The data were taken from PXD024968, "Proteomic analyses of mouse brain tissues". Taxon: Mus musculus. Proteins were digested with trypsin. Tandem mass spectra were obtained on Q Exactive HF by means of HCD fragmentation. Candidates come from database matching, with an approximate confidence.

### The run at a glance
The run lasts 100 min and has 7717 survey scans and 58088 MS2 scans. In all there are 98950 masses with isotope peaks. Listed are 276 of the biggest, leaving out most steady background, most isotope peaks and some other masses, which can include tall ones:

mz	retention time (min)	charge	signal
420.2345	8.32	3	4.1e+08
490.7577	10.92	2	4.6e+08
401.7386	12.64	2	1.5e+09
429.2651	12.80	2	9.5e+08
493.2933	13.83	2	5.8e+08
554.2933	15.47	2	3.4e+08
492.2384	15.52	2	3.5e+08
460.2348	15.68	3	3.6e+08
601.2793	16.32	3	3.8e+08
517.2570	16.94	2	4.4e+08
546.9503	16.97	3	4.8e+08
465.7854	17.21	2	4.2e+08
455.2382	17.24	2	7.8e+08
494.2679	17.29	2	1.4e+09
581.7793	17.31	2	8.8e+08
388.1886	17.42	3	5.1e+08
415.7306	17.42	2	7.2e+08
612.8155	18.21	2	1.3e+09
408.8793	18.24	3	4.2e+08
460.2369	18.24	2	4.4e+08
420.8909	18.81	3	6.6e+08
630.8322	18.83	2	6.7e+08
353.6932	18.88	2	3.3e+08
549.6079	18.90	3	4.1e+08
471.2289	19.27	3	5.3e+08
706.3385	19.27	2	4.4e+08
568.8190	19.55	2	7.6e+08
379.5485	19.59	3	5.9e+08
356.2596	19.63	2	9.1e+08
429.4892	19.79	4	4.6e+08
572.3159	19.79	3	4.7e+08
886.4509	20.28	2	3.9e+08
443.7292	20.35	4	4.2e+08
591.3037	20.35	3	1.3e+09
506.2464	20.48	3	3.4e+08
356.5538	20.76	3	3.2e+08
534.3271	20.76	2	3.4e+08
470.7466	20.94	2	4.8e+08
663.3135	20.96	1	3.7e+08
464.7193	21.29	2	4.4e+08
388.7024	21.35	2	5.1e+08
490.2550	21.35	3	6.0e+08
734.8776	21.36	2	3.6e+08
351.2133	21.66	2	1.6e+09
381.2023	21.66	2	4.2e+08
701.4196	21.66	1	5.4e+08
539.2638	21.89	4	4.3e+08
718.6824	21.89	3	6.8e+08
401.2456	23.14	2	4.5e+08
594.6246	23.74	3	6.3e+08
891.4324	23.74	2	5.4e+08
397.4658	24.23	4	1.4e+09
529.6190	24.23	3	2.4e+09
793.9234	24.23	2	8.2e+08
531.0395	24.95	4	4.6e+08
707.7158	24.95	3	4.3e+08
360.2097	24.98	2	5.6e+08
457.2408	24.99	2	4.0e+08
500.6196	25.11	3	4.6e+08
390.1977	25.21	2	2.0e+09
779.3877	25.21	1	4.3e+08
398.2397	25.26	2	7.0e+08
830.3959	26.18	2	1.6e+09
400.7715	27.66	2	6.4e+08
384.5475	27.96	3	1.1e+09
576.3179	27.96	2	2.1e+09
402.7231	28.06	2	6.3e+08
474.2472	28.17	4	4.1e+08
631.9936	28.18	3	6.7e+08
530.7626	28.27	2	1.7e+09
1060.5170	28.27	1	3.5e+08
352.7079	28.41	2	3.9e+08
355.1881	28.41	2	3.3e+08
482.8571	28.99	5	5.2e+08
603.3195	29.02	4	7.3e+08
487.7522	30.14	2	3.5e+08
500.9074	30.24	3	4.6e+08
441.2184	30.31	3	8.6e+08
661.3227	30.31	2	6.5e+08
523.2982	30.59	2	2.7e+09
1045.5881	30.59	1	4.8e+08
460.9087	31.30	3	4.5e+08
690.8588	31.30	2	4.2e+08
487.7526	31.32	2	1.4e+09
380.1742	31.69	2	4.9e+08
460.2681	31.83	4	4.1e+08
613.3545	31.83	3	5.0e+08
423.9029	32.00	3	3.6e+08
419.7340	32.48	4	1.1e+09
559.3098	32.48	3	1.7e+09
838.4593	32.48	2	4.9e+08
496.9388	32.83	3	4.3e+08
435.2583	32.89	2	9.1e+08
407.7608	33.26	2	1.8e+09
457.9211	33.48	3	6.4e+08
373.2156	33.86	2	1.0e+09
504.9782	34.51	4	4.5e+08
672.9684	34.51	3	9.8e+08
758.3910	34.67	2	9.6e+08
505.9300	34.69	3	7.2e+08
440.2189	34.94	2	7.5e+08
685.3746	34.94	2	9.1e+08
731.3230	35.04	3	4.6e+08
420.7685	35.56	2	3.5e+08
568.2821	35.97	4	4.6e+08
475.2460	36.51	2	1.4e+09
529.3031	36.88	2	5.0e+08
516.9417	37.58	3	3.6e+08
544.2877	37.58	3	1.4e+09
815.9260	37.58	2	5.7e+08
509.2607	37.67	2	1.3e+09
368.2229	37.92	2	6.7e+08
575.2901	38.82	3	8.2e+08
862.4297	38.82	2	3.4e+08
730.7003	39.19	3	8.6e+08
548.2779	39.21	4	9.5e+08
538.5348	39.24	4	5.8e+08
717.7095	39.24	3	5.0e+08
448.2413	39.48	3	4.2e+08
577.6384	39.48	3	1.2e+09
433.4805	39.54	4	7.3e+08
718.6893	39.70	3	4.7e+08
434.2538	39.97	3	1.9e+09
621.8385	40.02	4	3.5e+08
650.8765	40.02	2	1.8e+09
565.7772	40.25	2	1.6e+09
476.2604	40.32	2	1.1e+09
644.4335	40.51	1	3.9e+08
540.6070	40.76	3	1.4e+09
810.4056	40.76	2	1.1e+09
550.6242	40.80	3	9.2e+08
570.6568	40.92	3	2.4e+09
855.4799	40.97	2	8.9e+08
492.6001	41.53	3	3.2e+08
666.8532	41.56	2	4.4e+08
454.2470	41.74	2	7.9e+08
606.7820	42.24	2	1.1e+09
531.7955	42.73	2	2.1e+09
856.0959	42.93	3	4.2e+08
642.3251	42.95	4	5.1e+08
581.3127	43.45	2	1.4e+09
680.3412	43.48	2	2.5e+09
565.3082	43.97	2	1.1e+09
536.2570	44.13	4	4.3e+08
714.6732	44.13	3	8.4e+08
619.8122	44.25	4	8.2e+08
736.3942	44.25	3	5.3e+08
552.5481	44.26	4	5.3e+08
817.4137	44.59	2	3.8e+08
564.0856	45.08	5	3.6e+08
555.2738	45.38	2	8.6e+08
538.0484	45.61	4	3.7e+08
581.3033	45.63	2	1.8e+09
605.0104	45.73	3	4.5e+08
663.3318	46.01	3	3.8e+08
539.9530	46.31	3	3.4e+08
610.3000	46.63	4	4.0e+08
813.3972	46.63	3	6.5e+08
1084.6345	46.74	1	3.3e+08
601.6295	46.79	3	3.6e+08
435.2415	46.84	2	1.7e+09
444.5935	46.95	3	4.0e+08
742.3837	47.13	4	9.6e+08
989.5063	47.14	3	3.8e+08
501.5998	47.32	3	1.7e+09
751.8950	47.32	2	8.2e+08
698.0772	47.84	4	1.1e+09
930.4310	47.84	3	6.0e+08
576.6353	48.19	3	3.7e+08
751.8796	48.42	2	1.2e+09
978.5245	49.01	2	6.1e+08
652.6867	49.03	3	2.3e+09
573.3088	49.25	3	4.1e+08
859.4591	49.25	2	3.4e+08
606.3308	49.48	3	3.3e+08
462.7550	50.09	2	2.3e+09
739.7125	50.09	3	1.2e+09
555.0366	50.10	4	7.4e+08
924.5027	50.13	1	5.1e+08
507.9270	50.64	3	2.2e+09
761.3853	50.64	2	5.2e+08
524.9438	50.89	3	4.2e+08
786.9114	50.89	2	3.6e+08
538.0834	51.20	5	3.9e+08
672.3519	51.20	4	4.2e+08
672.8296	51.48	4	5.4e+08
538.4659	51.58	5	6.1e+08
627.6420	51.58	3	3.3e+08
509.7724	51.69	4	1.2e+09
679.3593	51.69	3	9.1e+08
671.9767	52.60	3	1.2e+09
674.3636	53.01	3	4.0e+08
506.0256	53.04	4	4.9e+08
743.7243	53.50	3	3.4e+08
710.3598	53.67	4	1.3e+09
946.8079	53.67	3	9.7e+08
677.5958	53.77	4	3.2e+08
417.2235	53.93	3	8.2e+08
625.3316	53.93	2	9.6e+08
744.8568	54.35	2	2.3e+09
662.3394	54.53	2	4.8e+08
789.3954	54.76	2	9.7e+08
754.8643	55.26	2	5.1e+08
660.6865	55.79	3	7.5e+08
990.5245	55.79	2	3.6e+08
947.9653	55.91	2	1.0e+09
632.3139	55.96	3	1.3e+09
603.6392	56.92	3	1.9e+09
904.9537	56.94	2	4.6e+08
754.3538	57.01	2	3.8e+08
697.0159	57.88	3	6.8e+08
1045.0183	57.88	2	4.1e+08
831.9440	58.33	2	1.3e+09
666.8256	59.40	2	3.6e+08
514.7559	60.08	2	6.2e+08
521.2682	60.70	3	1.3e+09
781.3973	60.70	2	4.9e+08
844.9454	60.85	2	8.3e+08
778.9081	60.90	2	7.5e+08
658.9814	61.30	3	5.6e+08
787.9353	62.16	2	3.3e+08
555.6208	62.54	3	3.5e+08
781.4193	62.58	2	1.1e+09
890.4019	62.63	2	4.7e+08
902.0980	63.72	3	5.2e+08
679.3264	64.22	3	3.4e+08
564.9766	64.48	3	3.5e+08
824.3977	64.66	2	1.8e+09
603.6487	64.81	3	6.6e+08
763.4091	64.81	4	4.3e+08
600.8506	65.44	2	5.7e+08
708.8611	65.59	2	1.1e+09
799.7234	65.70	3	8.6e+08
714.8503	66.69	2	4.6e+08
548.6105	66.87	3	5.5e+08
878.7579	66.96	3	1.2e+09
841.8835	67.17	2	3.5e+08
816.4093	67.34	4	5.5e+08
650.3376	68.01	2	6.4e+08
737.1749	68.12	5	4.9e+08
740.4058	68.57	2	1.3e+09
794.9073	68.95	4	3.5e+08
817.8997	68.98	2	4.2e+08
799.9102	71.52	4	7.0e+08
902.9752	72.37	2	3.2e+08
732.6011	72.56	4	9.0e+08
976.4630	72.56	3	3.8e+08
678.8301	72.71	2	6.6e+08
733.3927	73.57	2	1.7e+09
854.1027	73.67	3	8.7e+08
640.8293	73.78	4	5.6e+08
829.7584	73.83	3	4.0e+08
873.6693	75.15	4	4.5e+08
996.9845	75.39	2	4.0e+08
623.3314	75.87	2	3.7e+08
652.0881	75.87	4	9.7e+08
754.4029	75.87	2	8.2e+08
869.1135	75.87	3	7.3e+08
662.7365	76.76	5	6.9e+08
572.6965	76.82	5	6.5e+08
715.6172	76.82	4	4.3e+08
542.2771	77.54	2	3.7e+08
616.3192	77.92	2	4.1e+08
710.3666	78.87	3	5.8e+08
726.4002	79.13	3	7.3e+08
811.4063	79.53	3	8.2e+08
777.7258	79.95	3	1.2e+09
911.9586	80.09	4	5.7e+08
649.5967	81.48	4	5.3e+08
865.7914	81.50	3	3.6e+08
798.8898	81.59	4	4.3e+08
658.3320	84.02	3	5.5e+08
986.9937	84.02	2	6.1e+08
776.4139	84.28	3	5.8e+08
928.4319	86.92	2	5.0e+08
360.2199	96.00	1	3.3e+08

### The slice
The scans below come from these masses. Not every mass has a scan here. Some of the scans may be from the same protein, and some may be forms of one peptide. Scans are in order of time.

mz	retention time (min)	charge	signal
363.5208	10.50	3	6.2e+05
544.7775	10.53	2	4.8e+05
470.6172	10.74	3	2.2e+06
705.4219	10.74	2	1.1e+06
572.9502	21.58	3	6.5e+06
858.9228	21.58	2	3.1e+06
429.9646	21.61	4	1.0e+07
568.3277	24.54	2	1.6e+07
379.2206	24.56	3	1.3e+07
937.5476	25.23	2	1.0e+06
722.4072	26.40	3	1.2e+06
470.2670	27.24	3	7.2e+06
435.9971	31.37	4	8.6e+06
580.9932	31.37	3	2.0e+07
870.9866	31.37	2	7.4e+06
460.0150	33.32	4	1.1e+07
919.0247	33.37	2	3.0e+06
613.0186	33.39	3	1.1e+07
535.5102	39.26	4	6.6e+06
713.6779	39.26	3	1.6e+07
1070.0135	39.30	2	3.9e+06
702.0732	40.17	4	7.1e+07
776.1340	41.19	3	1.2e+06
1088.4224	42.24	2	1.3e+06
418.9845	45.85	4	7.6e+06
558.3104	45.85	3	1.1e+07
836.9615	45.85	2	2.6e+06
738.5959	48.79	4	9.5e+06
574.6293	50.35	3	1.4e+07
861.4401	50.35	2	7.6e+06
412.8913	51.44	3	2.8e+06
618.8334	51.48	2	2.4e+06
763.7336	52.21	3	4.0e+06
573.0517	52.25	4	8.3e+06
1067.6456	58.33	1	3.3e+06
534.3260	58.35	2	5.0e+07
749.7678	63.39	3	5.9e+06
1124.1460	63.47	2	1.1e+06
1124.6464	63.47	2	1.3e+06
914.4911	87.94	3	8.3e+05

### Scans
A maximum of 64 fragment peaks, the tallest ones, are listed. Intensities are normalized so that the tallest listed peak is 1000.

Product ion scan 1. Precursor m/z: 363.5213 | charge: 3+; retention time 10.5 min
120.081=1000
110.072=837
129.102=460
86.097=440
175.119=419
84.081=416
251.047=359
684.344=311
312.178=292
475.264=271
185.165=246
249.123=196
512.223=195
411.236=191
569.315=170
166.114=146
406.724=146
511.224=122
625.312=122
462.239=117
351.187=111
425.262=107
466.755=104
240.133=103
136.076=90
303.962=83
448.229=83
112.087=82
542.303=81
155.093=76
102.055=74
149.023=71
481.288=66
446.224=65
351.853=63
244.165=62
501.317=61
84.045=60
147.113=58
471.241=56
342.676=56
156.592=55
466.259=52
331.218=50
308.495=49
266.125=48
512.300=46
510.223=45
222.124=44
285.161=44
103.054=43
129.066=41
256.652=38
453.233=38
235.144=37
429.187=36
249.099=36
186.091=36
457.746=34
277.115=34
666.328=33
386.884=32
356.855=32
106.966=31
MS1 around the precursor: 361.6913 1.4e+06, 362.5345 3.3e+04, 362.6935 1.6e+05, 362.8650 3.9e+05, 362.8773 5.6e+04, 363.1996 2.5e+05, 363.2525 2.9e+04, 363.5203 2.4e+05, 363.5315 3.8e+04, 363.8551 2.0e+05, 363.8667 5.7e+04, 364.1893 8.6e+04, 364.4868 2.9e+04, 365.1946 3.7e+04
Candidate: FEKDGSIHR (prob. 0.99)
Protein: Titin (Ttn, A2ASS6)
Ions assigned: 175.119 (y1) | 312.178 (y2) | 156.592 (y2(2+)) | 425.262 (y3) | 512.300 (y4) | 256.652 (y4(2+)) | 569.315 (y5) | 285.161 (y5(2+)) | 684.344 (y6) | 342.676 (y6(2+)) | 406.724 (y7(2+)) | 471.241 (y8(2+)) | 277.115 (b2) | 666.328 (y6-H2O) | 462.239 (y8-H2O(2+)) | 249.123 (a2) | 84.045 (imm. E-H2O) | 84.081 (imm. K-NH3) | 86.097 (imm. L/I) | 102.055 (imm. E) | 110.072 (imm. H) | 112.087 (imm. R-NH3) | 120.081 (imm. F)

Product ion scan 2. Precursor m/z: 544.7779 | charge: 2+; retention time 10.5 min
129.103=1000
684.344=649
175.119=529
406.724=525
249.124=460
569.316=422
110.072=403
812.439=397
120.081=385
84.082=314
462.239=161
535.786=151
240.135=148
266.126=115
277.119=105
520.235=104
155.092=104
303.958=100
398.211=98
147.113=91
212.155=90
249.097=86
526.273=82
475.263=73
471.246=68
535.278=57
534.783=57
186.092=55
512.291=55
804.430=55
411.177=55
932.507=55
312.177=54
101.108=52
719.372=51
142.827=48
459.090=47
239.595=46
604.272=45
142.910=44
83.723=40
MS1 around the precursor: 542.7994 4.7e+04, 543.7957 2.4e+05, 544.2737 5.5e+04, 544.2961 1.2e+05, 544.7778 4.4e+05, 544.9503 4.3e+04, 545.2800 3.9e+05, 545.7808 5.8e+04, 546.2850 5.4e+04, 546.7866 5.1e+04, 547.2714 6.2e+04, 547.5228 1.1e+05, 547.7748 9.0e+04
The same neutral mass as scan 1, in a different charge state and at about the same time. The peaks in common include that scan's b2, y1, y2, y4, y5, y6, y7(2+) and y8(2+).
Candidate: FEKDGSIHR (prob. 0.99)
Protein: Titin (Ttn, A2ASS6)
Ions assigned: 175.119 (y1) | 312.177 (y2) | 512.291 (y4) | 569.316 (y5) | 684.344 (y6) | 812.439 (y7) | 406.724 (y7(2+)) | 471.246 (y8(2+)) | 277.119 (b2) | 520.235 (b4) | 398.211 (y7-NH3(2+)) | 462.239 (y8-H2O(2+)) | 249.124 (a2) | 84.082 (imm. K-NH3) | 101.108 (imm. K) | 110.072 (imm. H) | 120.081 (imm. F)

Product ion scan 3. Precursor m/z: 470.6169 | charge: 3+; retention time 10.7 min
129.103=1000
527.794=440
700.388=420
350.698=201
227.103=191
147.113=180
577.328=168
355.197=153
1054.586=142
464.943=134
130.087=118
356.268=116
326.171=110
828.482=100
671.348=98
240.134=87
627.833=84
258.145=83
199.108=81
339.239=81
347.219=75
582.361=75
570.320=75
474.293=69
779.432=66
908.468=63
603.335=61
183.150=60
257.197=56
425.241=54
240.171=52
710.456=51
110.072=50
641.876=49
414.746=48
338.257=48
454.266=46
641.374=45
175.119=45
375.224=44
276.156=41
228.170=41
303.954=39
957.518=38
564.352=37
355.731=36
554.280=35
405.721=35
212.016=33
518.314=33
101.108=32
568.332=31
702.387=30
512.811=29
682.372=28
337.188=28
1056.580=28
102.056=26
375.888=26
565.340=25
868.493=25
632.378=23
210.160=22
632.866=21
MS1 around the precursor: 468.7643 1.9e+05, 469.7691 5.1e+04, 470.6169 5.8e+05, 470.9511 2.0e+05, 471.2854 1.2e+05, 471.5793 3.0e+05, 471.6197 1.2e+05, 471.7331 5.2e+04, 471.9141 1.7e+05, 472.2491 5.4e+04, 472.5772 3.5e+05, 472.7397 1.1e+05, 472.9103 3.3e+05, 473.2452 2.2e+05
Candidate: KKVPEKPEVVEK (prob. 0.99)
Protein: Titin (Ttn, A2ASS6)
Ions assigned: 147.113 (y1) | 276.156 (y2) | 375.224 (y3) | 474.293 (y4) | 603.335 (y5) | 700.388 (y6) | 350.698 (y6(2+)) | 828.482 (y7) | 414.746 (y7(2+)) | 957.518 (y8) | 1054.586 (y9) | 527.794 (y9(2+)) | 577.328 (y10(2+)) | 641.374 (y11(2+)) | 257.197 (b2) | 129.103 (b2(2+)) | 356.268 (b3) | 582.361 (b5) | 710.456 (b6) | 355.731 (b6(2+)) | 518.314 (b9(2+)) | 130.087 (y1-NH3) | 258.145 (y2-H2O) | 682.372 (y6-H2O) | 632.866 (y11-NH3(2+)) | 240.171 (b2-NH3) | 338.257 (b3-H2O) | 339.239 (b3-NH3) | 564.352 (b5-H2O) | 565.340 (b5-NH3) | 347.219 (b6-NH3(2+)) | 101.108 (a1) | 464.943 (prec-NH3(3+)) | 199.108 (int(PE-CO)) | 227.103 (int(PE)) | 228.170 (int(KV)) | 326.171 (int(VPE)) | 337.188 (int(PEK-H2O)) | 355.197 (int(PEK)) | 425.241 (int(PEVV)) | 454.266 (int(KVPE)) | 554.280 (int(PEVVE)) | 102.056 (imm. E) | 641.876 (y11(2+) iso1)

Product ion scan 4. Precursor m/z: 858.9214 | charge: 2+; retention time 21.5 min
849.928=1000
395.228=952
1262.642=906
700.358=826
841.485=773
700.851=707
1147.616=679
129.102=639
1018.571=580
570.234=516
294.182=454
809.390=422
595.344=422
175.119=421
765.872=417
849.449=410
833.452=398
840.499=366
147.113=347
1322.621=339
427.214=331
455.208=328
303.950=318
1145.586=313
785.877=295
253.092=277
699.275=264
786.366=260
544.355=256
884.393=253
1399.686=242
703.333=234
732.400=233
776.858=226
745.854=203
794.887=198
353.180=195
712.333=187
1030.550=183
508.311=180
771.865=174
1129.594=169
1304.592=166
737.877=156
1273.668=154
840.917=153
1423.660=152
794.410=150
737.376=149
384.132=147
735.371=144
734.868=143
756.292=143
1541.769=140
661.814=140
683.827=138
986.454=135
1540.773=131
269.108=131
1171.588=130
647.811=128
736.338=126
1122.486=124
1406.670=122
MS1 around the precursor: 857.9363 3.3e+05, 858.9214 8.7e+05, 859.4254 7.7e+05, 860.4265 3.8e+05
Candidate: VSMHDEGKTHSITFK (prob. 0.99)
Protein: Titin (Ttn, A2ASS6)
Ions assigned: 147.113 (y1) | 294.182 (y2) | 395.228 (y3) | 508.311 (y4) | 595.344 (y5) | 732.400 (y6) | 833.452 (y7) | 1018.571 (y9) | 1147.616 (y10) | 1262.642 (y11) | 1399.686 (y12) | 700.358 (y12(2+)) | 765.872 (y13(2+)) | 809.390 (y14(2+)) | 455.208 (b4) | 570.234 (b5) | 699.275 (b6) | 756.292 (b7) | 884.393 (b8) | 1122.486 (b10) | 1322.621 (b12) | 661.814 (b12(2+)) | 1423.660 (b13) | 712.333 (b13(2+)) | 785.877 (b14(2+)) | 129.102 (y1-H2O) | 1129.594 (y10-H2O) | 1304.592 (b12-H2O) | 703.333 (b13-H2O(2+)) | 776.858 (b14-H2O(2+)) | 427.214 (a4) | 849.928 (prec-H2O(2+)) | 253.092 (int(HD)) | 269.108 (int(MH)) | 384.132 (int(MHD))

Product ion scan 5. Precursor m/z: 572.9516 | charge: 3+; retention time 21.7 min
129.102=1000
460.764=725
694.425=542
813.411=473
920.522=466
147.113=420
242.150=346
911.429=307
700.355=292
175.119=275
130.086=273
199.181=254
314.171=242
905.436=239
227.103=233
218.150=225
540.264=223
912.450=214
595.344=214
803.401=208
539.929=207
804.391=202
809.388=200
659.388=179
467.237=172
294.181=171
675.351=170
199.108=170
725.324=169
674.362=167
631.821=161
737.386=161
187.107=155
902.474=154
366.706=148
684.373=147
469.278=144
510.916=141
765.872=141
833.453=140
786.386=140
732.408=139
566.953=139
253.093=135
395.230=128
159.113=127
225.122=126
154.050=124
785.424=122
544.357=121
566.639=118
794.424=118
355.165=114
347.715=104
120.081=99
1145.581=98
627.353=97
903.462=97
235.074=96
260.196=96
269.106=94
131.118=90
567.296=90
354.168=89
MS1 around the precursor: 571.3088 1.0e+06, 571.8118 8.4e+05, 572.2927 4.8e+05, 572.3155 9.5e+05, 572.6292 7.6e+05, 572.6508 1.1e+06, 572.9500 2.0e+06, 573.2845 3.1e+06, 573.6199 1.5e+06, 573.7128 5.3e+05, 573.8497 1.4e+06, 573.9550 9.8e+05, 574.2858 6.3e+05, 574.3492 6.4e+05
Same neutral mass as scan 4, at another charge and at about the same time. Recurring here: that scan's y2, y3, y5, y6, y7, y12(2+), y13(2+) and y14(2+).
Candidate: VSMHDEGKTHSITFK (prob. 0.99)
Protein: Titin (Ttn, A2ASS6)
Ions assigned: 147.113 (y1) | 294.181 (y2) | 395.230 (y3) | 595.344 (y5) | 732.408 (y6) | 366.706 (y6(2+)) | 833.453 (y7) | 631.821 (y11(2+)) | 700.355 (y12(2+)) | 467.237 (y12(3+)) | 765.872 (y13(2+)) | 510.916 (y13(3+)) | 809.388 (y14(2+)) | 539.929 (y14(3+)) | 187.107 (b2) | 129.102 (y1-H2O) | 130.086 (y1-NH3) | 159.113 (a2) | 566.953 (prec-H2O(3+)) | 120.081 (imm. F) | 540.264 (y14(3+) iso1)

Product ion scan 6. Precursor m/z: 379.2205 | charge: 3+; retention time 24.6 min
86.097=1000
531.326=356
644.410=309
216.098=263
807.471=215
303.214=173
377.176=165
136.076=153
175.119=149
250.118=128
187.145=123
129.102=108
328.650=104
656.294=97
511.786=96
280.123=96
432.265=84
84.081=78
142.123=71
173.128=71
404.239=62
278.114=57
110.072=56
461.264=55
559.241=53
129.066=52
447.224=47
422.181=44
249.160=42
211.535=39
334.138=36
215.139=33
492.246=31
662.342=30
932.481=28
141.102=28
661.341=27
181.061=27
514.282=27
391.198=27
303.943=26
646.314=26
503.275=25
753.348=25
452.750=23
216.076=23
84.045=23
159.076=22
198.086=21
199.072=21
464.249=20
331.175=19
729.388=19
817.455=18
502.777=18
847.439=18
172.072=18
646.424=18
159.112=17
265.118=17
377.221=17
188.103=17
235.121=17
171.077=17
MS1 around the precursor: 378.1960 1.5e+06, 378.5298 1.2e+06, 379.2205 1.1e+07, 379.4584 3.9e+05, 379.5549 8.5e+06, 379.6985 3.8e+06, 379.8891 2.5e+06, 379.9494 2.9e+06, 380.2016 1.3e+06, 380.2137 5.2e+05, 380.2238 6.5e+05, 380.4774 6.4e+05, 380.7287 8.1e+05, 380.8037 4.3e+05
Candidate: ITNYIVEKR (prob. 0.99)
Protein: Titin (Ttn, A2ASS6)
Ions assigned: 175.119 (y1) | 303.214 (y2) | 531.326 (y4) | 644.410 (y5) | 807.471 (y6) | 404.239 (y6(2+)) | 461.264 (y7(2+)) | 511.786 (y8(2+)) | 215.139 (b2) | 492.246 (b4) | 452.750 (y7-NH3(2+)) | 502.777 (y8-H2O(2+)) | 503.275 (y8-NH3(2+)) | 187.145 (a2) | 464.249 (a4) | 188.103 (int(TN-CO)) | 198.086 (int(TN-H2O)) | 216.098 (int(TN)) | 250.118 (int(NY-CO)) | 278.114 (int(NY)) | 391.198 (int(NYI)) | 84.045 (imm. E-H2O) | 84.081 (imm. K-NH3) | 86.097 (imm. L/I) | 136.076 (imm. Y)

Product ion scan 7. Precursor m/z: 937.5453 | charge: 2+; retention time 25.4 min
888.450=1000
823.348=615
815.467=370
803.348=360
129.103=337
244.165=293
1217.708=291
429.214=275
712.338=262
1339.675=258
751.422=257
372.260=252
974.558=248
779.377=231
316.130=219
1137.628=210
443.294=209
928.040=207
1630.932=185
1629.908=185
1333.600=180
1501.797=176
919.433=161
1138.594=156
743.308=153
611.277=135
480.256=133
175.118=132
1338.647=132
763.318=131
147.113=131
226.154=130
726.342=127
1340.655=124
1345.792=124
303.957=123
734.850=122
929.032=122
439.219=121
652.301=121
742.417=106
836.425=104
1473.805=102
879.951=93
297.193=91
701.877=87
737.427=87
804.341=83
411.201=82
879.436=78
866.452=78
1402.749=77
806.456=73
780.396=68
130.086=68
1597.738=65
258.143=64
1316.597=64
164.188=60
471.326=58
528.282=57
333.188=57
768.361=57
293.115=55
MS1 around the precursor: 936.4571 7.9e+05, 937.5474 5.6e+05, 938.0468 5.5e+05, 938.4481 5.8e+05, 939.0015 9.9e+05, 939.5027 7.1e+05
Candidate: EWLVKPIRDQHVKPK with an M+1 precursor (prob. 0.99)
Protein: Titin (Ttn, A2ASS6)
Ions assigned: 147.113 (y1) | 244.165 (y2) | 372.260 (y3) | 471.326 (y4) | 1217.708 (y10) | 1345.792 (y11) | 316.130 (b2) | 429.214 (b3) | 528.282 (b4) | 1137.628 (b9) | 1402.749 (b11) | 701.877 (b11(2+)) | 751.422 (b12(2+)) | 1629.908 (b13) | 815.467 (b13(2+)) | 129.103 (y1-H2O) | 130.086 (y1-NH3) | 226.154 (y2-H2O) | 411.201 (b3-H2O) | 742.417 (b12-H2O(2+)) | 806.456 (b13-H2O(2+)) | 928.040 (prec-H2O(2+))

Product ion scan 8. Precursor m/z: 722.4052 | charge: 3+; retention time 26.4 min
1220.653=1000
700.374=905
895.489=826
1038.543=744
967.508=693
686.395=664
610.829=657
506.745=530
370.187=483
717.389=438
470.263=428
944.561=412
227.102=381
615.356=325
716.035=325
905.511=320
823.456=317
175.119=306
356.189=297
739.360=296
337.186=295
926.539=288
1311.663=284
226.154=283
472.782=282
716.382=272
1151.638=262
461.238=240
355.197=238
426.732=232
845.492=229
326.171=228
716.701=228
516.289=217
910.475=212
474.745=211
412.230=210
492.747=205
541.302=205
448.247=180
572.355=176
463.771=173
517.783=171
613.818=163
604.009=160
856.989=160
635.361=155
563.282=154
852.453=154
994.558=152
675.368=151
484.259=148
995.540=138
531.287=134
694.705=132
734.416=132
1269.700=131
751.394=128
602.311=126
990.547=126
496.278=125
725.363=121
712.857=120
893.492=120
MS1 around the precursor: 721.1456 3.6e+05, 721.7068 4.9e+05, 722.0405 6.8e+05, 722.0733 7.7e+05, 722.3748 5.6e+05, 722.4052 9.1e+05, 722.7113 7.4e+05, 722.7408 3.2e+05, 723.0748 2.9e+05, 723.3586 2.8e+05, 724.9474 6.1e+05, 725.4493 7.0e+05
Candidate: KPEPPPAKVPEVPKEAPPEK with an M+1 precursor (prob. 0.99)
Protein: Titin (Ttn, A2ASS6)
Ions assigned: 470.263 (y4) | 541.302 (y5) | 895.489 (y8) | 448.247 (y8(2+)) | 994.558 (y9) | 1220.653 (y11) | 610.829 (y11(2+)) | 856.989 (y16(2+)) | 905.511 (y17(2+)) | 604.009 (y17(3+)) | 226.154 (b2) | 355.197 (b3) | 717.389 (b7) | 845.492 (b8) | 944.561 (b9) | 472.782 (b9(2+)) | 1269.700 (b12) | 635.361 (b12(2+)) | 602.311 (y11-NH3(2+)) | 337.186 (b3-H2O) | 531.287 (b5-H2O) | 700.374 (b7-NH3) | 926.539 (b9-H2O) | 463.771 (b9-H2O(2+)) | 675.368 (b13-NH3(2+)) | 227.102 (int(PE)) | 326.171 (int(VPE))

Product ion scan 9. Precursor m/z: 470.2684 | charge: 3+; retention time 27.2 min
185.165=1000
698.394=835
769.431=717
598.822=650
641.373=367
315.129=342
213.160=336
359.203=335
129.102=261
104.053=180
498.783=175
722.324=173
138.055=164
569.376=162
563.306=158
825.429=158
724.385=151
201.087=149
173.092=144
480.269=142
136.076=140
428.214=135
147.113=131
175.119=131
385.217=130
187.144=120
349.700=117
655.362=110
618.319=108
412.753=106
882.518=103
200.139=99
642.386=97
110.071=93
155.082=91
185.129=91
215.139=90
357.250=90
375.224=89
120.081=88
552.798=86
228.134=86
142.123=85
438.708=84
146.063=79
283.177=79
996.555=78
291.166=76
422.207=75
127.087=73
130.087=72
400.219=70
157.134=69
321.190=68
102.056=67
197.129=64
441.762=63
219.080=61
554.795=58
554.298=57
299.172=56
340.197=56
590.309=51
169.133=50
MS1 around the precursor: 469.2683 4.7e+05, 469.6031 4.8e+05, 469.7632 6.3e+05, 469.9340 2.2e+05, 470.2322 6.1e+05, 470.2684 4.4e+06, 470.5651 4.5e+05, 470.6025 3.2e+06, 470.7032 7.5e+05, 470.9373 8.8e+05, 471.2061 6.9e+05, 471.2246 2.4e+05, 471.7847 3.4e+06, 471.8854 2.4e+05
Candidate: VLAENLAGPGKPSR (prob. 0.99)
Protein: Titin (Ttn, A2ASS6)
Ions assigned: 175.119 (y1) | 359.203 (y3) | 641.373 (y6) | 321.190 (y6(2+)) | 698.394 (y7) | 349.700 (y7(2+)) | 769.431 (y8) | 385.217 (y8(2+)) | 882.518 (y9) | 441.762 (y9(2+)) | 996.555 (y10) | 498.783 (y10(2+)) | 563.306 (y11(2+)) | 598.822 (y12(2+)) | 655.362 (y13(2+)) | 213.160 (b2) | 554.298 (y11-H2O(2+)) | 554.795 (y11-NH3(2+)) | 590.309 (y12-NH3(2+)) | 185.165 (a2) | 127.087 (int(GP-CO)) | 155.082 (int(GP)) | 157.134 (int(LA-CO)) | 173.092 (int(AE-CO)) | 185.129 (int(LA)) | 200.139 (int(NL-CO)) | 201.087 (int(AE)) | 228.134 (int(NL)) | 283.177 (int(PGK)) | 299.172 (int(NLA)) | 315.129 (int(AEN)) | 340.197 (int(GPGK)) | 428.214 (int(LAEN)) | 102.056 (imm. E)

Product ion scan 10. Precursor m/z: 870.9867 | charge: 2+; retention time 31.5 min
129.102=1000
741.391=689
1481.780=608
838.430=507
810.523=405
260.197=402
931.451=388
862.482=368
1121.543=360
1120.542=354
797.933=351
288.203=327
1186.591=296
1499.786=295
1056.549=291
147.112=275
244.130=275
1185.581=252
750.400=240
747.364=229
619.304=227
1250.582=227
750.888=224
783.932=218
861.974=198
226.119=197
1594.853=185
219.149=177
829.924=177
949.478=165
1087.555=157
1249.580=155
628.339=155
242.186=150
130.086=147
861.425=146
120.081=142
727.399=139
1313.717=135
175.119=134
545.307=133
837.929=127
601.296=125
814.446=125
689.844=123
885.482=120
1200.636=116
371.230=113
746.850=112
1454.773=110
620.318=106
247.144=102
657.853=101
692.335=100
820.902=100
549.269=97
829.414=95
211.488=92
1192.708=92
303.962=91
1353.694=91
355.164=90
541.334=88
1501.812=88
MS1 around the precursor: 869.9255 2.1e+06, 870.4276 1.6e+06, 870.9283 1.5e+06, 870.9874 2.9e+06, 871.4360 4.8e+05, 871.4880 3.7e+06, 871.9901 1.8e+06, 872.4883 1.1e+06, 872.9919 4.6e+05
Candidate: LKGELLRPSPTC(cam)EIK (prob. 0.99)
Protein: Titin (Ttn, A2ASS6)
Ions assigned: 147.112 (y1) | 260.197 (y2) | 549.269 (y4) | 747.364 (y6) | 931.451 (y8) | 1087.555 (y9) | 1200.636 (y10) | 1313.717 (y11) | 1499.786 (y13) | 750.400 (y13(2+)) | 814.446 (y14(2+)) | 242.186 (b2) | 541.334 (b5) | 810.523 (b7) | 1192.708 (b11) | 1481.780 (b13) | 741.391 (b13(2+)) | 1594.853 (b14) | 797.933 (b14(2+)) | 129.102 (y1-H2O) | 130.086 (y1-NH3) | 371.230 (y3-H2O) | 861.974 (prec-H2O(2+)) | 862.482 (prec-NH3(2+))

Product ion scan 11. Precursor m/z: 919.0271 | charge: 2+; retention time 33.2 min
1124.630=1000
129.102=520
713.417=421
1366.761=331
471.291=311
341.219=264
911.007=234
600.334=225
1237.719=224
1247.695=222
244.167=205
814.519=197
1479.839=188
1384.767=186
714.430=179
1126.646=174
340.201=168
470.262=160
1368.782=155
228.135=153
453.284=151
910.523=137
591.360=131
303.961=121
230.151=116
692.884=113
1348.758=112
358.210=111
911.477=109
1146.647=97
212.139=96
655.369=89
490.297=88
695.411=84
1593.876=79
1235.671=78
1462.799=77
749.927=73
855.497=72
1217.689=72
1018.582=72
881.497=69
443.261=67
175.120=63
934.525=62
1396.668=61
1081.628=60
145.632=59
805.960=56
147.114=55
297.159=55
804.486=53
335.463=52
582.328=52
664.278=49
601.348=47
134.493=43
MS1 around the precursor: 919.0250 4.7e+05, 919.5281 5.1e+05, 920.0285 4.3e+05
Candidate: AGTKIELPATVTGKPEPK (prob. 0.99)
Protein: Titin (Ttn, A2ASS6)
Ions assigned: 147.114 (y1) | 244.167 (y2) | 470.262 (y4) | 655.369 (y6) | 855.497 (y8) | 1124.630 (y11) | 1237.719 (y12) | 1366.761 (y13) | 1479.839 (y14) | 804.486 (y15(2+)) | 358.210 (b4) | 471.291 (b5) | 600.334 (b6) | 713.417 (b7) | 881.497 (b9) | 1081.628 (b11) | 1593.876 (b16) | 129.102 (y1-H2O) | 1348.758 (y13-H2O) | 1462.799 (y14-NH3) | 340.201 (b4-H2O) | 453.284 (b5-H2O) | 582.328 (b6-H2O) | 695.411 (b7-H2O) | 910.523 (prec-NH3(2+)) | 212.139 (int(TK-H2O)) | 230.151 (int(TK))

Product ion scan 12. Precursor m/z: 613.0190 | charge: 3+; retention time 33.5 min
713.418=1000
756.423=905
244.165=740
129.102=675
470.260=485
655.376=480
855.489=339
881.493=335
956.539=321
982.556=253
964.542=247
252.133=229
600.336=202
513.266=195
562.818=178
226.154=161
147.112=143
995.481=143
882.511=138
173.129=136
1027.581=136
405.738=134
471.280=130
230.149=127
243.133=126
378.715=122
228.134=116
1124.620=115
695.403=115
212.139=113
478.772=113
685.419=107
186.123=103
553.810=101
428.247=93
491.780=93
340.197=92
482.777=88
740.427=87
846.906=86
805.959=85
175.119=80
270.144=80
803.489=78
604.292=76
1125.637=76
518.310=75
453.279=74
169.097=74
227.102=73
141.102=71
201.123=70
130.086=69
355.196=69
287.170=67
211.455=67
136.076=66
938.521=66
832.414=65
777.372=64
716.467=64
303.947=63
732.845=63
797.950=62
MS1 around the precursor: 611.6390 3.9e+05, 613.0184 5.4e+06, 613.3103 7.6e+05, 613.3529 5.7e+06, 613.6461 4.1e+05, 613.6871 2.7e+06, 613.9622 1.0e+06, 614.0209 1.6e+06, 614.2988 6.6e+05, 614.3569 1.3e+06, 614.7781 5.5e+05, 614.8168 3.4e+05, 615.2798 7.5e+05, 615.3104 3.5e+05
Same neutral mass as scan 11, at another charge and at about the same time. Shared peaks include that scan's b6, b7, y1, y2, y4, y6, y8 and y11.
Candidate: AGTKIELPATVTGKPEPK (prob. 0.99)
Protein: Titin (Ttn, A2ASS6)
Ions assigned: 147.112 (y1) | 244.165 (y2) | 470.260 (y4) | 655.376 (y6) | 756.423 (y7) | 378.715 (y7(2+)) | 855.489 (y8) | 428.247 (y8(2+)) | 956.539 (y9) | 478.772 (y9(2+)) | 1027.581 (y10) | 1124.620 (y11) | 562.818 (y11(2+)) | 740.427 (y14(2+)) | 600.336 (b6) | 713.418 (b7) | 405.738 (b8(2+)) | 982.556 (b10) | 491.780 (b10(2+)) | 129.102 (y1-H2O) | 130.086 (y1-NH3) | 226.154 (y2-H2O) | 355.196 (y3-H2O) | 938.521 (y9-H2O) | 553.810 (y11-H2O(2+)) | 340.197 (b4-H2O) | 453.279 (b5-H2O) | 695.403 (b7-H2O) | 964.542 (b10-H2O) | 482.777 (b10-H2O(2+)) | 685.419 (a7) | 141.102 (int(PA-CO)) | 169.097 (int(PA)) | 173.129 (int(TV-CO)) | 186.123 (int(GK)) | 201.123 (int(TV)) | 212.139 (int(TK-H2O)) | 227.102 (int(PE)) | 230.149 (int(TK)) | 243.133 (int(IE)) | 252.133 (int(PAT-H2O)) | 270.144 (int(PAT)) | 287.170 (int(GTK))

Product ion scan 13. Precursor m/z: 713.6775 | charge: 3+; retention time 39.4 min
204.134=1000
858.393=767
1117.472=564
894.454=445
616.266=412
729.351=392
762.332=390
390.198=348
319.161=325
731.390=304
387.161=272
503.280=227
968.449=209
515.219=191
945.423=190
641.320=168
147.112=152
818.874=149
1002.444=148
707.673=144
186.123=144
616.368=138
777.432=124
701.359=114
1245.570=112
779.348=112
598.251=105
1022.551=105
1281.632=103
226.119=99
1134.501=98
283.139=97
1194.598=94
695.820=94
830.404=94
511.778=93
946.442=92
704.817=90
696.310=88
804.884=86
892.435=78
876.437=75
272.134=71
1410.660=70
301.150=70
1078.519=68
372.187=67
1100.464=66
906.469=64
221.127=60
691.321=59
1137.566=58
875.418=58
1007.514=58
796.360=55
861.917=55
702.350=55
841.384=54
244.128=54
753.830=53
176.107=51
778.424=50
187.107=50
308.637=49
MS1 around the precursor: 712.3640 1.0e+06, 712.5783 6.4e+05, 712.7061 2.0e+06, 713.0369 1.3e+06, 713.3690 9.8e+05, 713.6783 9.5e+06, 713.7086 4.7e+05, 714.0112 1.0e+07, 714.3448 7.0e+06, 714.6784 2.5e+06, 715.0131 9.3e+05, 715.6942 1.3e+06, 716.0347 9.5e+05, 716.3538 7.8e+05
Candidate: RDDQTLESGDKYDIIADGK (prob. 0.99)
Protein: Titin (Ttn, A2ASS6)
Ions assigned: 147.112 (y1) | 204.134 (y2) | 319.161 (y3) | 390.198 (y4) | 503.280 (y5) | 616.368 (y6) | 731.390 (y7) | 894.454 (y8) | 1022.551 (y9) | 511.778 (y9(2+)) | 1137.566 (y10) | 1194.598 (y11) | 1281.632 (y12) | 641.320 (y12(2+)) | 1410.660 (y13) | 272.134 (b2) | 387.161 (b3) | 515.219 (b4) | 616.266 (b5) | 308.637 (b5(2+)) | 729.351 (b6) | 858.393 (b7) | 945.423 (b8) | 1002.444 (b9) | 1117.472 (b10) | 1245.570 (b11) | 704.817 (b12(2+)) | 762.332 (b13(2+)) | 818.874 (b14(2+)) | 875.418 (b15(2+)) | 968.449 (b17(2+)) | 186.123 (y2-H2O) | 187.107 (y2-NH3) | 301.150 (y3-H2O) | 372.187 (y4-H2O) | 876.437 (y8-H2O) | 598.251 (b5-H2O) | 695.820 (b12-H2O(2+)) | 696.310 (b12-NH3(2+)) | 701.359 (a6) | 707.673 (prec-H2O(3+)) | 244.128 (int(DK))

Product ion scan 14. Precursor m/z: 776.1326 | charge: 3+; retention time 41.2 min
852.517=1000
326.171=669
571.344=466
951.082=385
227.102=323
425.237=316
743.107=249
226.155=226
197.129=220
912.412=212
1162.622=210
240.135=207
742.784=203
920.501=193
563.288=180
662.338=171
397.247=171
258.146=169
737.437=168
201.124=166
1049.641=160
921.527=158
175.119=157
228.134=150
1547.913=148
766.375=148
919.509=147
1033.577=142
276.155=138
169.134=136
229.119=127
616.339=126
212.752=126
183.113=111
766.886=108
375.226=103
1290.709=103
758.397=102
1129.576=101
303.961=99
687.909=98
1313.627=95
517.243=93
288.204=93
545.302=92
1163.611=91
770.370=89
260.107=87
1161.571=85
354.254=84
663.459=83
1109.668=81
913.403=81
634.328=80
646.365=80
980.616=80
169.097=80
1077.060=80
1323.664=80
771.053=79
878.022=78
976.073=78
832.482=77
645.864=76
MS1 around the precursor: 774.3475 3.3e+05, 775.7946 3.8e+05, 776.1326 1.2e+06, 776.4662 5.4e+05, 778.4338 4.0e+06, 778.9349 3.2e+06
Candidate: VPEVPKKPVIEEKPAIPVVEK with an M+1 precursor (prob. 0.99)
Protein: Titin (Ttn, A2ASS6)
Ions assigned: 276.155 (y2) | 375.226 (y3) | 571.344 (y5) | 852.517 (y8) | 980.616 (y9) | 1109.668 (y10) | 1547.913 (y14) | 951.082 (y17(2+)) | 197.129 (b2) | 326.171 (b3) | 425.237 (b4) | 737.437 (b13(2+)) | 878.022 (b16(2+)) | 976.073 (b18(2+)) | 258.146 (y2-H2O) | 169.134 (a2) | 397.247 (a4) | 169.097 (int(PA)) | 201.124 (int(EV-CO)) | 226.155 (int(PK)) | 227.102 (int(PE)) | 229.119 (int(EV)) | 663.459 (int(PKKPVI))

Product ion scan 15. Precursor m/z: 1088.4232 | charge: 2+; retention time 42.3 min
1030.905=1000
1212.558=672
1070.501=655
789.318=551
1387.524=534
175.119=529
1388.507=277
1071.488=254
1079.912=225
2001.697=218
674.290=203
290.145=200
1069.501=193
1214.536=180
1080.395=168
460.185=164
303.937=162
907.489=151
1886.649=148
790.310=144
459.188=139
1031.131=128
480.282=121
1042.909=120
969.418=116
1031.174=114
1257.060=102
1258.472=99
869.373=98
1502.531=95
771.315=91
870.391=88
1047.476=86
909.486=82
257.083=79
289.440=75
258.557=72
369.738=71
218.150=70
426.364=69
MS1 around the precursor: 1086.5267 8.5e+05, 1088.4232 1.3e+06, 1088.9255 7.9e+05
Candidate: DC(cam)RLEDEC(cam)EYAC(cam)GVEDR (prob. 0.90)
Protein: Titin (Ttn, A2ASS6)
Ions assigned: 175.119 (y1) | 290.145 (y2) | 969.418 (y8) | 1258.472 (y10) | 1387.524 (y11) | 1502.531 (y12) | 1030.905 (y16(2+)) | 674.290 (b5) | 789.318 (b6) | 2001.697 (b16) | 771.315 (b6-H2O) | 1079.912 (prec-NH3(2+))

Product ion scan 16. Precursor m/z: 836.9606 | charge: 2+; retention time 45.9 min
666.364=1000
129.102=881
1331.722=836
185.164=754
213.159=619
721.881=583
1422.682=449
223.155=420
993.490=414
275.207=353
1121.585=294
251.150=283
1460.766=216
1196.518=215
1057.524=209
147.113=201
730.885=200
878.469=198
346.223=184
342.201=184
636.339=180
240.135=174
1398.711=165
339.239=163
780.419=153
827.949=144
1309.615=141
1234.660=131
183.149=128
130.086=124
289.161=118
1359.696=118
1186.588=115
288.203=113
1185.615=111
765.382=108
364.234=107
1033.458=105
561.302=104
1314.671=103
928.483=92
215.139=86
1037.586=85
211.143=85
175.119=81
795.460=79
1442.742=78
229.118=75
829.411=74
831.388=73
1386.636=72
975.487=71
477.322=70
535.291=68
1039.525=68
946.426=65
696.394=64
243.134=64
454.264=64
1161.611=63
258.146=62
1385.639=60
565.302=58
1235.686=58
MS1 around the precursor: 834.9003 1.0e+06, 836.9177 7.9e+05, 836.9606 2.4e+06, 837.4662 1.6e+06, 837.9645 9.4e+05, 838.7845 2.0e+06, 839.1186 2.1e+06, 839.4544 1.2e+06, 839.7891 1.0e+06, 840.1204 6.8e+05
Candidate: IVEPLKDIETMEKK (prob. 0.99)
Protein: Titin (Ttn, A2ASS6)
Ions assigned: 147.113 (y1) | 275.207 (y2) | 535.291 (y4) | 636.339 (y5) | 765.382 (y6) | 878.469 (y7) | 993.490 (y8) | 1121.585 (y9) | 561.302 (y9(2+)) | 1234.660 (y10) | 1331.722 (y11) | 666.364 (y11(2+)) | 1460.766 (y12) | 730.885 (y12(2+)) | 780.419 (y13(2+)) | 213.159 (b2) | 342.201 (b3) | 795.460 (b7) | 1037.586 (b9) | 1398.711 (b12) | 129.102 (y1-H2O) | 130.086 (y1-NH3) | 975.487 (y8-H2O) | 1442.742 (y12-H2O) | 721.881 (y12-H2O(2+)) | 185.164 (a2) | 827.949 (prec-H2O(2+)) | 183.149 (int(PL-CO)) | 211.143 (int(PL)) | 215.139 (int(IE-CO)) | 229.118 (int(VE)) | 240.135 (int(EK-H2O)) | 243.134 (int(IE)) | 258.146 (int(EK)) | 339.239 (int(PLK)) | 454.264 (int(PLKD)) | 696.394 (int(PLKDIE))

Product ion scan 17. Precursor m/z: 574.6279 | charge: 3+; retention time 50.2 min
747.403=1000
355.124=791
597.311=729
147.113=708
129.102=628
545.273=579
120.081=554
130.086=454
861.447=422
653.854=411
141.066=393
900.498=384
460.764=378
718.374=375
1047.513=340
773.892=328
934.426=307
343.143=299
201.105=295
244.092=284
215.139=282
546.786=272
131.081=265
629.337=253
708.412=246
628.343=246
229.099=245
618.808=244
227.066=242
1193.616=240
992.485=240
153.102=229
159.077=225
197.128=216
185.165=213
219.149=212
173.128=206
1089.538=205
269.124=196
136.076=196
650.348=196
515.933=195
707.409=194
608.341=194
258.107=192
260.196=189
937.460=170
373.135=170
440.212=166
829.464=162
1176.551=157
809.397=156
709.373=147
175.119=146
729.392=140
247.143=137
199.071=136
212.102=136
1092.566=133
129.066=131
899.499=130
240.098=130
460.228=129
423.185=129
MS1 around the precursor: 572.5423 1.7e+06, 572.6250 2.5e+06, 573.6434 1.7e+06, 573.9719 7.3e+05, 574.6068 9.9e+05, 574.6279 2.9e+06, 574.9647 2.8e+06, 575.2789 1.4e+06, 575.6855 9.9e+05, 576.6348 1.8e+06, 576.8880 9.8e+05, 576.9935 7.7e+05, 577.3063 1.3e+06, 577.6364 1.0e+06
Candidate: GTQEITGDDRFELIK (prob. 0.99)
Protein: Titin (Ttn, A2ASS6)
Ions assigned: 147.113 (y1) | 260.196 (y2) | 460.764 (y7(2+)) | 1092.566 (y9) | 546.786 (y9(2+)) | 1193.616 (y10) | 597.311 (y10(2+)) | 653.854 (y11(2+)) | 718.374 (y12(2+)) | 159.077 (b2) | 129.102 (y1-H2O) | 130.086 (y1-NH3) | 709.373 (y12-H2O(2+)) | 773.892 (y13-NH3(2+)) | 141.066 (b2-H2O) | 269.124 (b3-H2O) | 131.081 (a2) | 120.081 (imm. F)

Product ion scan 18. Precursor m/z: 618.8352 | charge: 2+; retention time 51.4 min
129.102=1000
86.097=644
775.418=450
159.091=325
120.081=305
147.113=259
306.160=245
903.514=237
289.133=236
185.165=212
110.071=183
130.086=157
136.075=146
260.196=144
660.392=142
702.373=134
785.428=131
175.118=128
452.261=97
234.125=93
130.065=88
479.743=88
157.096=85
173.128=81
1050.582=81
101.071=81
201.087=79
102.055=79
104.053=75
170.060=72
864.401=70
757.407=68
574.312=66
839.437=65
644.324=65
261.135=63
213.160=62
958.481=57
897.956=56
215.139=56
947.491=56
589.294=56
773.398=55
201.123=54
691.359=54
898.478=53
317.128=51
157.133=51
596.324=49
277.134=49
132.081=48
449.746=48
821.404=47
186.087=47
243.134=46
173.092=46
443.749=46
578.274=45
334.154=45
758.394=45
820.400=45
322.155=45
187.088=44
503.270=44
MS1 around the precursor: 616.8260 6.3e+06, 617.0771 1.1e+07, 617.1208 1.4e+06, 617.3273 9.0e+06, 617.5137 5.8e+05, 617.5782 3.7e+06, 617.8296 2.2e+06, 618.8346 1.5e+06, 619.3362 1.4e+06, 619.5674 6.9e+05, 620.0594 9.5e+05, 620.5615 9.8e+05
Candidate: WFKN(deam)GTEILK (prob. 0.98)
Protein: Titin (Ttn, A2ASS6)
Ions assigned: 147.113 (y1) | 260.196 (y2) | 660.392 (y6) | 775.418 (y7) | 903.514 (y8) | 452.261 (y8(2+)) | 1050.582 (y9) | 334.154 (b2) | 129.102 (y1-H2O) | 130.086 (y1-NH3) | 757.407 (y7-H2O) | 758.394 (y7-NH3) | 443.749 (y8-NH3(2+)) | 306.160 (a2) | 215.139 (int(EI-CO)) | 243.134 (int(EI)) | 86.097 (imm. L/I) | 102.055 (imm. E) | 120.081 (imm. F) | 159.091 (imm. W)

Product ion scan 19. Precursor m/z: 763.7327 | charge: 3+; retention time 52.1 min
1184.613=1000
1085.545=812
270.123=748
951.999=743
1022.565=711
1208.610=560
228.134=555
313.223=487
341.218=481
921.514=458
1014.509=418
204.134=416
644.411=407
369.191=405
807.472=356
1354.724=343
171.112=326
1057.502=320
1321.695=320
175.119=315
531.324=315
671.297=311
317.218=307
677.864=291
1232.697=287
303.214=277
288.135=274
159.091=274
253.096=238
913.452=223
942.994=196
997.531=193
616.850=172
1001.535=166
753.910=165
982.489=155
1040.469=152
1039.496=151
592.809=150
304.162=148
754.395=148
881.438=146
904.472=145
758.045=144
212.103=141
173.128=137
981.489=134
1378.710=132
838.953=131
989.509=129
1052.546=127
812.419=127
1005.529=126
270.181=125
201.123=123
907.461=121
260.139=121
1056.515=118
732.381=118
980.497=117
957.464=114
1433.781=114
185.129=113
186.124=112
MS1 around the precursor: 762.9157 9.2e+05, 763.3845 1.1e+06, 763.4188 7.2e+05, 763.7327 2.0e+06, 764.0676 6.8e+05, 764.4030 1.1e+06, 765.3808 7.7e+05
Relative to scan 6, the neutral mass is about 1153.54 Da heavier. Recurring here: scan 6's y1, y2, y4, y5 and y6.
Candidate: WTVPEKDGGSPITNYIVEKR (prob. 0.99)
Protein: Titin (Ttn, A2ASS6)
Ions assigned: 175.119 (y1) | 303.214 (y2) | 531.324 (y4) | 644.411 (y5) | 807.472 (y6) | 921.514 (y7) | 1022.565 (y8) | 1232.697 (y10) | 616.850 (y10(2+)) | 1433.781 (y13) | 838.953 (y15(2+)) | 951.999 (y17(2+)) | 1001.535 (y18(2+)) | 288.135 (b2) | 913.452 (b8) | 1057.502 (b10) | 1005.529 (y8-NH3) | 942.994 (y17-H2O(2+)) | 270.123 (b2-H2O) | 369.191 (b3-H2O) | 1039.496 (b10-H2O) | 1040.469 (b10-NH3) | 260.139 (a2) | 173.128 (int(TV-CO)) | 201.123 (int(TV)) | 159.091 (imm. W)

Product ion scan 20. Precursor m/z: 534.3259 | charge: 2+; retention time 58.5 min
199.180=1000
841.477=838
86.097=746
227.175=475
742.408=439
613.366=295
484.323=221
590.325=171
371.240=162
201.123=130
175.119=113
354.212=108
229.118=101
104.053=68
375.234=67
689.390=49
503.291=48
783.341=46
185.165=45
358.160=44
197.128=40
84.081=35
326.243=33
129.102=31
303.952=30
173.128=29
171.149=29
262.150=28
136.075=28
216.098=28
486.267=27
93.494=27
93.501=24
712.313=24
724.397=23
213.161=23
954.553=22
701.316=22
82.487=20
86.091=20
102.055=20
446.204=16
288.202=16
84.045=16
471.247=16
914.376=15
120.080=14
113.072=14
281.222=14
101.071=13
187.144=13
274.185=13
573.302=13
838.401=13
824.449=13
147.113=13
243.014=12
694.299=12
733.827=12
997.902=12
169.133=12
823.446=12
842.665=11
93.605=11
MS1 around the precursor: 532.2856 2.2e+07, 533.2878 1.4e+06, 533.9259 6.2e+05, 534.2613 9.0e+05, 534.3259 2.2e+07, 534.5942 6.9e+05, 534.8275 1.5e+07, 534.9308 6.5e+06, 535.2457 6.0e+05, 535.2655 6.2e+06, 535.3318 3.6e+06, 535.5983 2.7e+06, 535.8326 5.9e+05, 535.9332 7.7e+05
Candidate: LIVEELPVR (prob. 0.99)
Protein: Titin (Ttn, A2ASS6)
Ions assigned: 175.119 (y1) | 274.185 (y2) | 371.240 (y3) | 484.323 (y4) | 613.366 (y5) | 742.408 (y6) | 841.477 (y7) | 954.553 (y8) | 227.175 (b2) | 326.243 (b3) | 354.212 (y3-NH3) | 724.397 (y6-H2O) | 824.449 (y7-NH3) | 199.180 (a2) | 169.133 (int(PV-CO)) | 185.165 (int(IV-CO)) | 197.128 (int(PV)) | 201.123 (int(VE-CO)) | 213.161 (int(IV)) | 229.118 (int(VE)) | 358.160 (int(VEE)) | 471.247 (int(IVEE)) | 84.045 (imm. E-H2O) | 86.097 (imm. L/I) | 102.055 (imm. E)

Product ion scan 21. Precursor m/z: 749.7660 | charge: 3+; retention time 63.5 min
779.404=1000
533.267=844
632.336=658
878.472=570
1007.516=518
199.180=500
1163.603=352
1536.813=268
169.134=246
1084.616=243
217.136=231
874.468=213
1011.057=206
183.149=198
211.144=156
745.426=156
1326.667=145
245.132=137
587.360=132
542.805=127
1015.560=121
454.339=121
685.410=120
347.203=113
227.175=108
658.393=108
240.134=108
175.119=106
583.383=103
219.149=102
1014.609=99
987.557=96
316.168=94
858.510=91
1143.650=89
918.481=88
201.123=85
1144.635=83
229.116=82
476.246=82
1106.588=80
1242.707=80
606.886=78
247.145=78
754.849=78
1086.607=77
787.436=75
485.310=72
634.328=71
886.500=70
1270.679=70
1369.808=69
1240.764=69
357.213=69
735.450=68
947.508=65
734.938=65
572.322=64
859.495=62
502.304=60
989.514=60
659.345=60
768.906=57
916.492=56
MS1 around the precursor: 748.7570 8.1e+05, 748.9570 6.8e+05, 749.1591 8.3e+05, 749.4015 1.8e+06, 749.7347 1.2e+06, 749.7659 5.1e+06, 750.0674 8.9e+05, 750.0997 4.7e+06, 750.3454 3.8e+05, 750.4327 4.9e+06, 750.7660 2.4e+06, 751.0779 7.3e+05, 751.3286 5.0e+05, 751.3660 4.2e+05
Candidate: LIKVEKPLYGVEVFVGETAR (prob. 0.99)
Protein: Titin (Ttn, A2ASS6)
Ions assigned: 175.119 (y1) | 347.203 (y3) | 476.246 (y4) | 533.267 (y5) | 632.336 (y6) | 779.404 (y7) | 878.472 (y8) | 1007.516 (y9) | 1106.588 (y10) | 1163.603 (y11) | 1326.667 (y12) | 1536.813 (y14) | 768.906 (y14(2+)) | 1011.057 (y18(2+)) | 227.175 (b2) | 454.339 (b4) | 583.383 (b5) | 1240.764 (b11) | 1369.808 (b12) | 685.410 (b12(2+)) | 734.938 (b13(2+)) | 169.134 (b3-H2O(2+)) | 199.180 (a2) | 183.149 (int(PL-CO)) | 201.123 (int(VE-CO)) | 211.144 (int(PL)) | 219.149 (int(VF-CO)) | 229.116 (int(VE)) | 247.145 (int(VF)) | 357.213 (int(KVE)) | 485.310 (int(KVEK)) | 502.304 (int(KPLY))
Probably mixed in: IMAVNKYGVGEPLESAPVLMK, charge 3, m/z 749.40; its peaks: 245.132 (b2) | 316.168 (b3) | 587.360 (y5) | 658.393 (y6) | 745.426 (y7) | 874.468 (y8) | 987.557 (y9)

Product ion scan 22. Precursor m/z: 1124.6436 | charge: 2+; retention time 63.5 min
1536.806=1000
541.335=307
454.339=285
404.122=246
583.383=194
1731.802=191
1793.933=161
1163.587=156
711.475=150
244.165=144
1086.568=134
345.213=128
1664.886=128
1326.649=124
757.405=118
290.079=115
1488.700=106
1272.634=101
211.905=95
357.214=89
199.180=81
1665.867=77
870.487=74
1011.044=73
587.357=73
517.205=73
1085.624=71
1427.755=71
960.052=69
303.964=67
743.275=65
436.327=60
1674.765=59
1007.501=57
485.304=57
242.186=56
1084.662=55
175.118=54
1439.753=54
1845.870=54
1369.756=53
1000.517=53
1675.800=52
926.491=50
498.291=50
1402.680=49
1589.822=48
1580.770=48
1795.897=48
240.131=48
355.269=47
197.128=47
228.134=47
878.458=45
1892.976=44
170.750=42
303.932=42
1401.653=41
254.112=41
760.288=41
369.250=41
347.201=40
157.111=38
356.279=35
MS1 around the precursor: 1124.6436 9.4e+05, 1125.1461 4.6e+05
Candidate: LIKVEKPLYGVEVFVGETAR with an M+1 precursor (prob. 0.99)
Protein: Titin (Ttn, A2ASS6)
Ions assigned: 175.118 (y1) | 347.201 (y3) | 878.458 (y8) | 1007.501 (y9) | 1163.587 (y11) | 1326.649 (y12) | 1439.753 (y13) | 1536.806 (y14) | 1664.886 (y15) | 1793.933 (y16) | 1892.976 (y17) | 1011.044 (y18(2+)) | 355.269 (b3) | 454.339 (b4) | 583.383 (b5) | 711.475 (b6) | 1084.662 (b9) | 436.327 (b4-H2O) | 199.180 (a2) | 242.186 (int(IK)) | 485.304 (int(KVEK))

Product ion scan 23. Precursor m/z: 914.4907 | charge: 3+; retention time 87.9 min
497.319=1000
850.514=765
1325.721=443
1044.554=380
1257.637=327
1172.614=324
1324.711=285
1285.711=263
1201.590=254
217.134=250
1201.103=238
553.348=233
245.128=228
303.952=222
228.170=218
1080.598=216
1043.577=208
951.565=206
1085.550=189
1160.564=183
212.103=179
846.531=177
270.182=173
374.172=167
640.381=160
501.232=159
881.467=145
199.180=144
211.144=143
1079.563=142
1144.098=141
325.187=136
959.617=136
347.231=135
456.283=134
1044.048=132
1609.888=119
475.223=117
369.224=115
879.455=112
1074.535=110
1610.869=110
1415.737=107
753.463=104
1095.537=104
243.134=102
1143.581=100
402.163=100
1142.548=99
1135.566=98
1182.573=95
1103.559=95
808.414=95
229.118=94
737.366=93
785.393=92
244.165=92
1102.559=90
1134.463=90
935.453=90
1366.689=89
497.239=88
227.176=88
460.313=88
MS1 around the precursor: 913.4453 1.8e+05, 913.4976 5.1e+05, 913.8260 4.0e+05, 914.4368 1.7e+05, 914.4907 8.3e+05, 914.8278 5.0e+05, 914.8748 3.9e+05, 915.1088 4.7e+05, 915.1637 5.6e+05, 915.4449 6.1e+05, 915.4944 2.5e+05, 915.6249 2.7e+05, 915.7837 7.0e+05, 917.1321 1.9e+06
Candidate: VKLDQAGEVLYQAC(cam)NAITTAILTVK with a sodium ion in place of a proton (+21.982 Da) (unlocalised) (prob. 0.40); alternatively something else (prob. 0.60)
Protein: Titin (Ttn, A2ASS6), if the peptide is right
Ions assigned: 347.231 (y3) | 460.313 (y4) | 846.531 (y8) | 959.617 (y9) | 1044.048 (y19(2+)) | 1079.563 (y20(2+)) | 1143.581 (y21(2+)) | 1201.103 (y22(2+)) | 1257.637 (y23(2+)) | 228.170 (b2) | 456.283 (b4) | 1366.689 (b12) | 881.467 (y16-H2O(2+)) | 211.144 (b2-NH3)

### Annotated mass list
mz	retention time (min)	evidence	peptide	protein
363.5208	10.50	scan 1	FEKDGSIHR	Ttn
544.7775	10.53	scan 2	FEKDGSIHR	Ttn
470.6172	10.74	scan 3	KKVPEKPEVVEK	Ttn
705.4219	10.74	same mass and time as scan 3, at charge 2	KKVPEKPEVVEK	Ttn
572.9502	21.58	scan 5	VSMHDEGKTHSITFK	Ttn
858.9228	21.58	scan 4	VSMHDEGKTHSITFK	Ttn
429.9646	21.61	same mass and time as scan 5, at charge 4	VSMHDEGKTHSITFK	Ttn
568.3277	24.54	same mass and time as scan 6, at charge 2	ITNYIVEKR	Ttn
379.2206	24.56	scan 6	ITNYIVEKR	Ttn
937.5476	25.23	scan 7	EWLVKPIRDQHVKPK with an M+1 precursor	Ttn
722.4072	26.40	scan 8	KPEPPPAKVPEVPKEAPPEK with an M+1 precursor	Ttn
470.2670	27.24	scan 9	VLAENLAGPGKPSR	Ttn
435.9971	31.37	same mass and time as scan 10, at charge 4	LKGELLRPSPTC(cam)EIK	Ttn
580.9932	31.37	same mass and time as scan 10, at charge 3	LKGELLRPSPTC(cam)EIK	Ttn
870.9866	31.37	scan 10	LKGELLRPSPTC(cam)EIK	Ttn
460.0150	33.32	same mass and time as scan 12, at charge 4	AGTKIELPATVTGKPEPK	Ttn
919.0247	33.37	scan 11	AGTKIELPATVTGKPEPK	Ttn
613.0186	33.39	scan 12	AGTKIELPATVTGKPEPK	Ttn
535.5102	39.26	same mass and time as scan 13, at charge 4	RDDQTLESGDKYDIIADGK	Ttn
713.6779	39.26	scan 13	RDDQTLESGDKYDIIADGK	Ttn
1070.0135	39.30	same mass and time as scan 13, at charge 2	RDDQTLESGDKYDIIADGK	Ttn
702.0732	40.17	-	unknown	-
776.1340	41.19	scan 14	VPEVPKKPVIEEKPAIPVVEK with an M+1 precursor	Ttn
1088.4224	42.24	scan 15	DC(cam)RLEDEC(cam)EYAC(cam)GVEDR	Ttn
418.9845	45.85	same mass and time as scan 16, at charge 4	IVEPLKDIETMEKK	Ttn
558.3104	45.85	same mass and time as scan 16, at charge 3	IVEPLKDIETMEKK	Ttn
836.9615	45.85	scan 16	IVEPLKDIETMEKK	Ttn
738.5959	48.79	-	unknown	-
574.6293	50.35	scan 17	GTQEITGDDRFELIK	Ttn
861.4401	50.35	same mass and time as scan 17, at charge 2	GTQEITGDDRFELIK	Ttn
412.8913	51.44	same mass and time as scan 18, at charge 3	WFKN(deam)GTEILK	Ttn
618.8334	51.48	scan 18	WFKN(deam)GTEILK	Ttn
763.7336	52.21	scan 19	WTVPEKDGGSPITNYIVEKR	Ttn
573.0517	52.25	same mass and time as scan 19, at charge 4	WTVPEKDGGSPITNYIVEKR	Ttn
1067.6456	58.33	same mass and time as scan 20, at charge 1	LIVEELPVR	Ttn
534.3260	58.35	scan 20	LIVEELPVR	Ttn
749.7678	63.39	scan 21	LIKVEKPLYGVEVFVGETAR	Ttn
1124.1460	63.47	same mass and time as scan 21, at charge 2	LIKVEKPLYGVEVFVGETAR	Ttn
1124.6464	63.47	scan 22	LIKVEKPLYGVEVFVGETAR with an M+1 precursor	Ttn
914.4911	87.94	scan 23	VKLDQAGEVLYQAC(cam)NAITTAILTVK with a sodium ion in place of a proton (+21.982 Da); the site is not settled (only a guess)	Ttn, if the peptide is right

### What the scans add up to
- Scans 1, 2, 3, 4, 5, 6, 7, 8, 9, 10, 11, 12, 13, 14, 15, 16, 17, 18, 19, 20, 21 and 22: 18 peptides of Titin (Ttn, A2ASS6). These scans cover residues 12376-12395, 12435-12455, 12697-12708, 12994-13002, 13095-13109, 13220-13234, 13539-13558, 13664-13678, 13763-13777, 14106-14115, 14375-14393, 14525-14538, 14659-14667, 14672-14688, 15493-15510, 15746-15759 and 15893-15912 of its 35213 residues. Scan 23 may belong here too.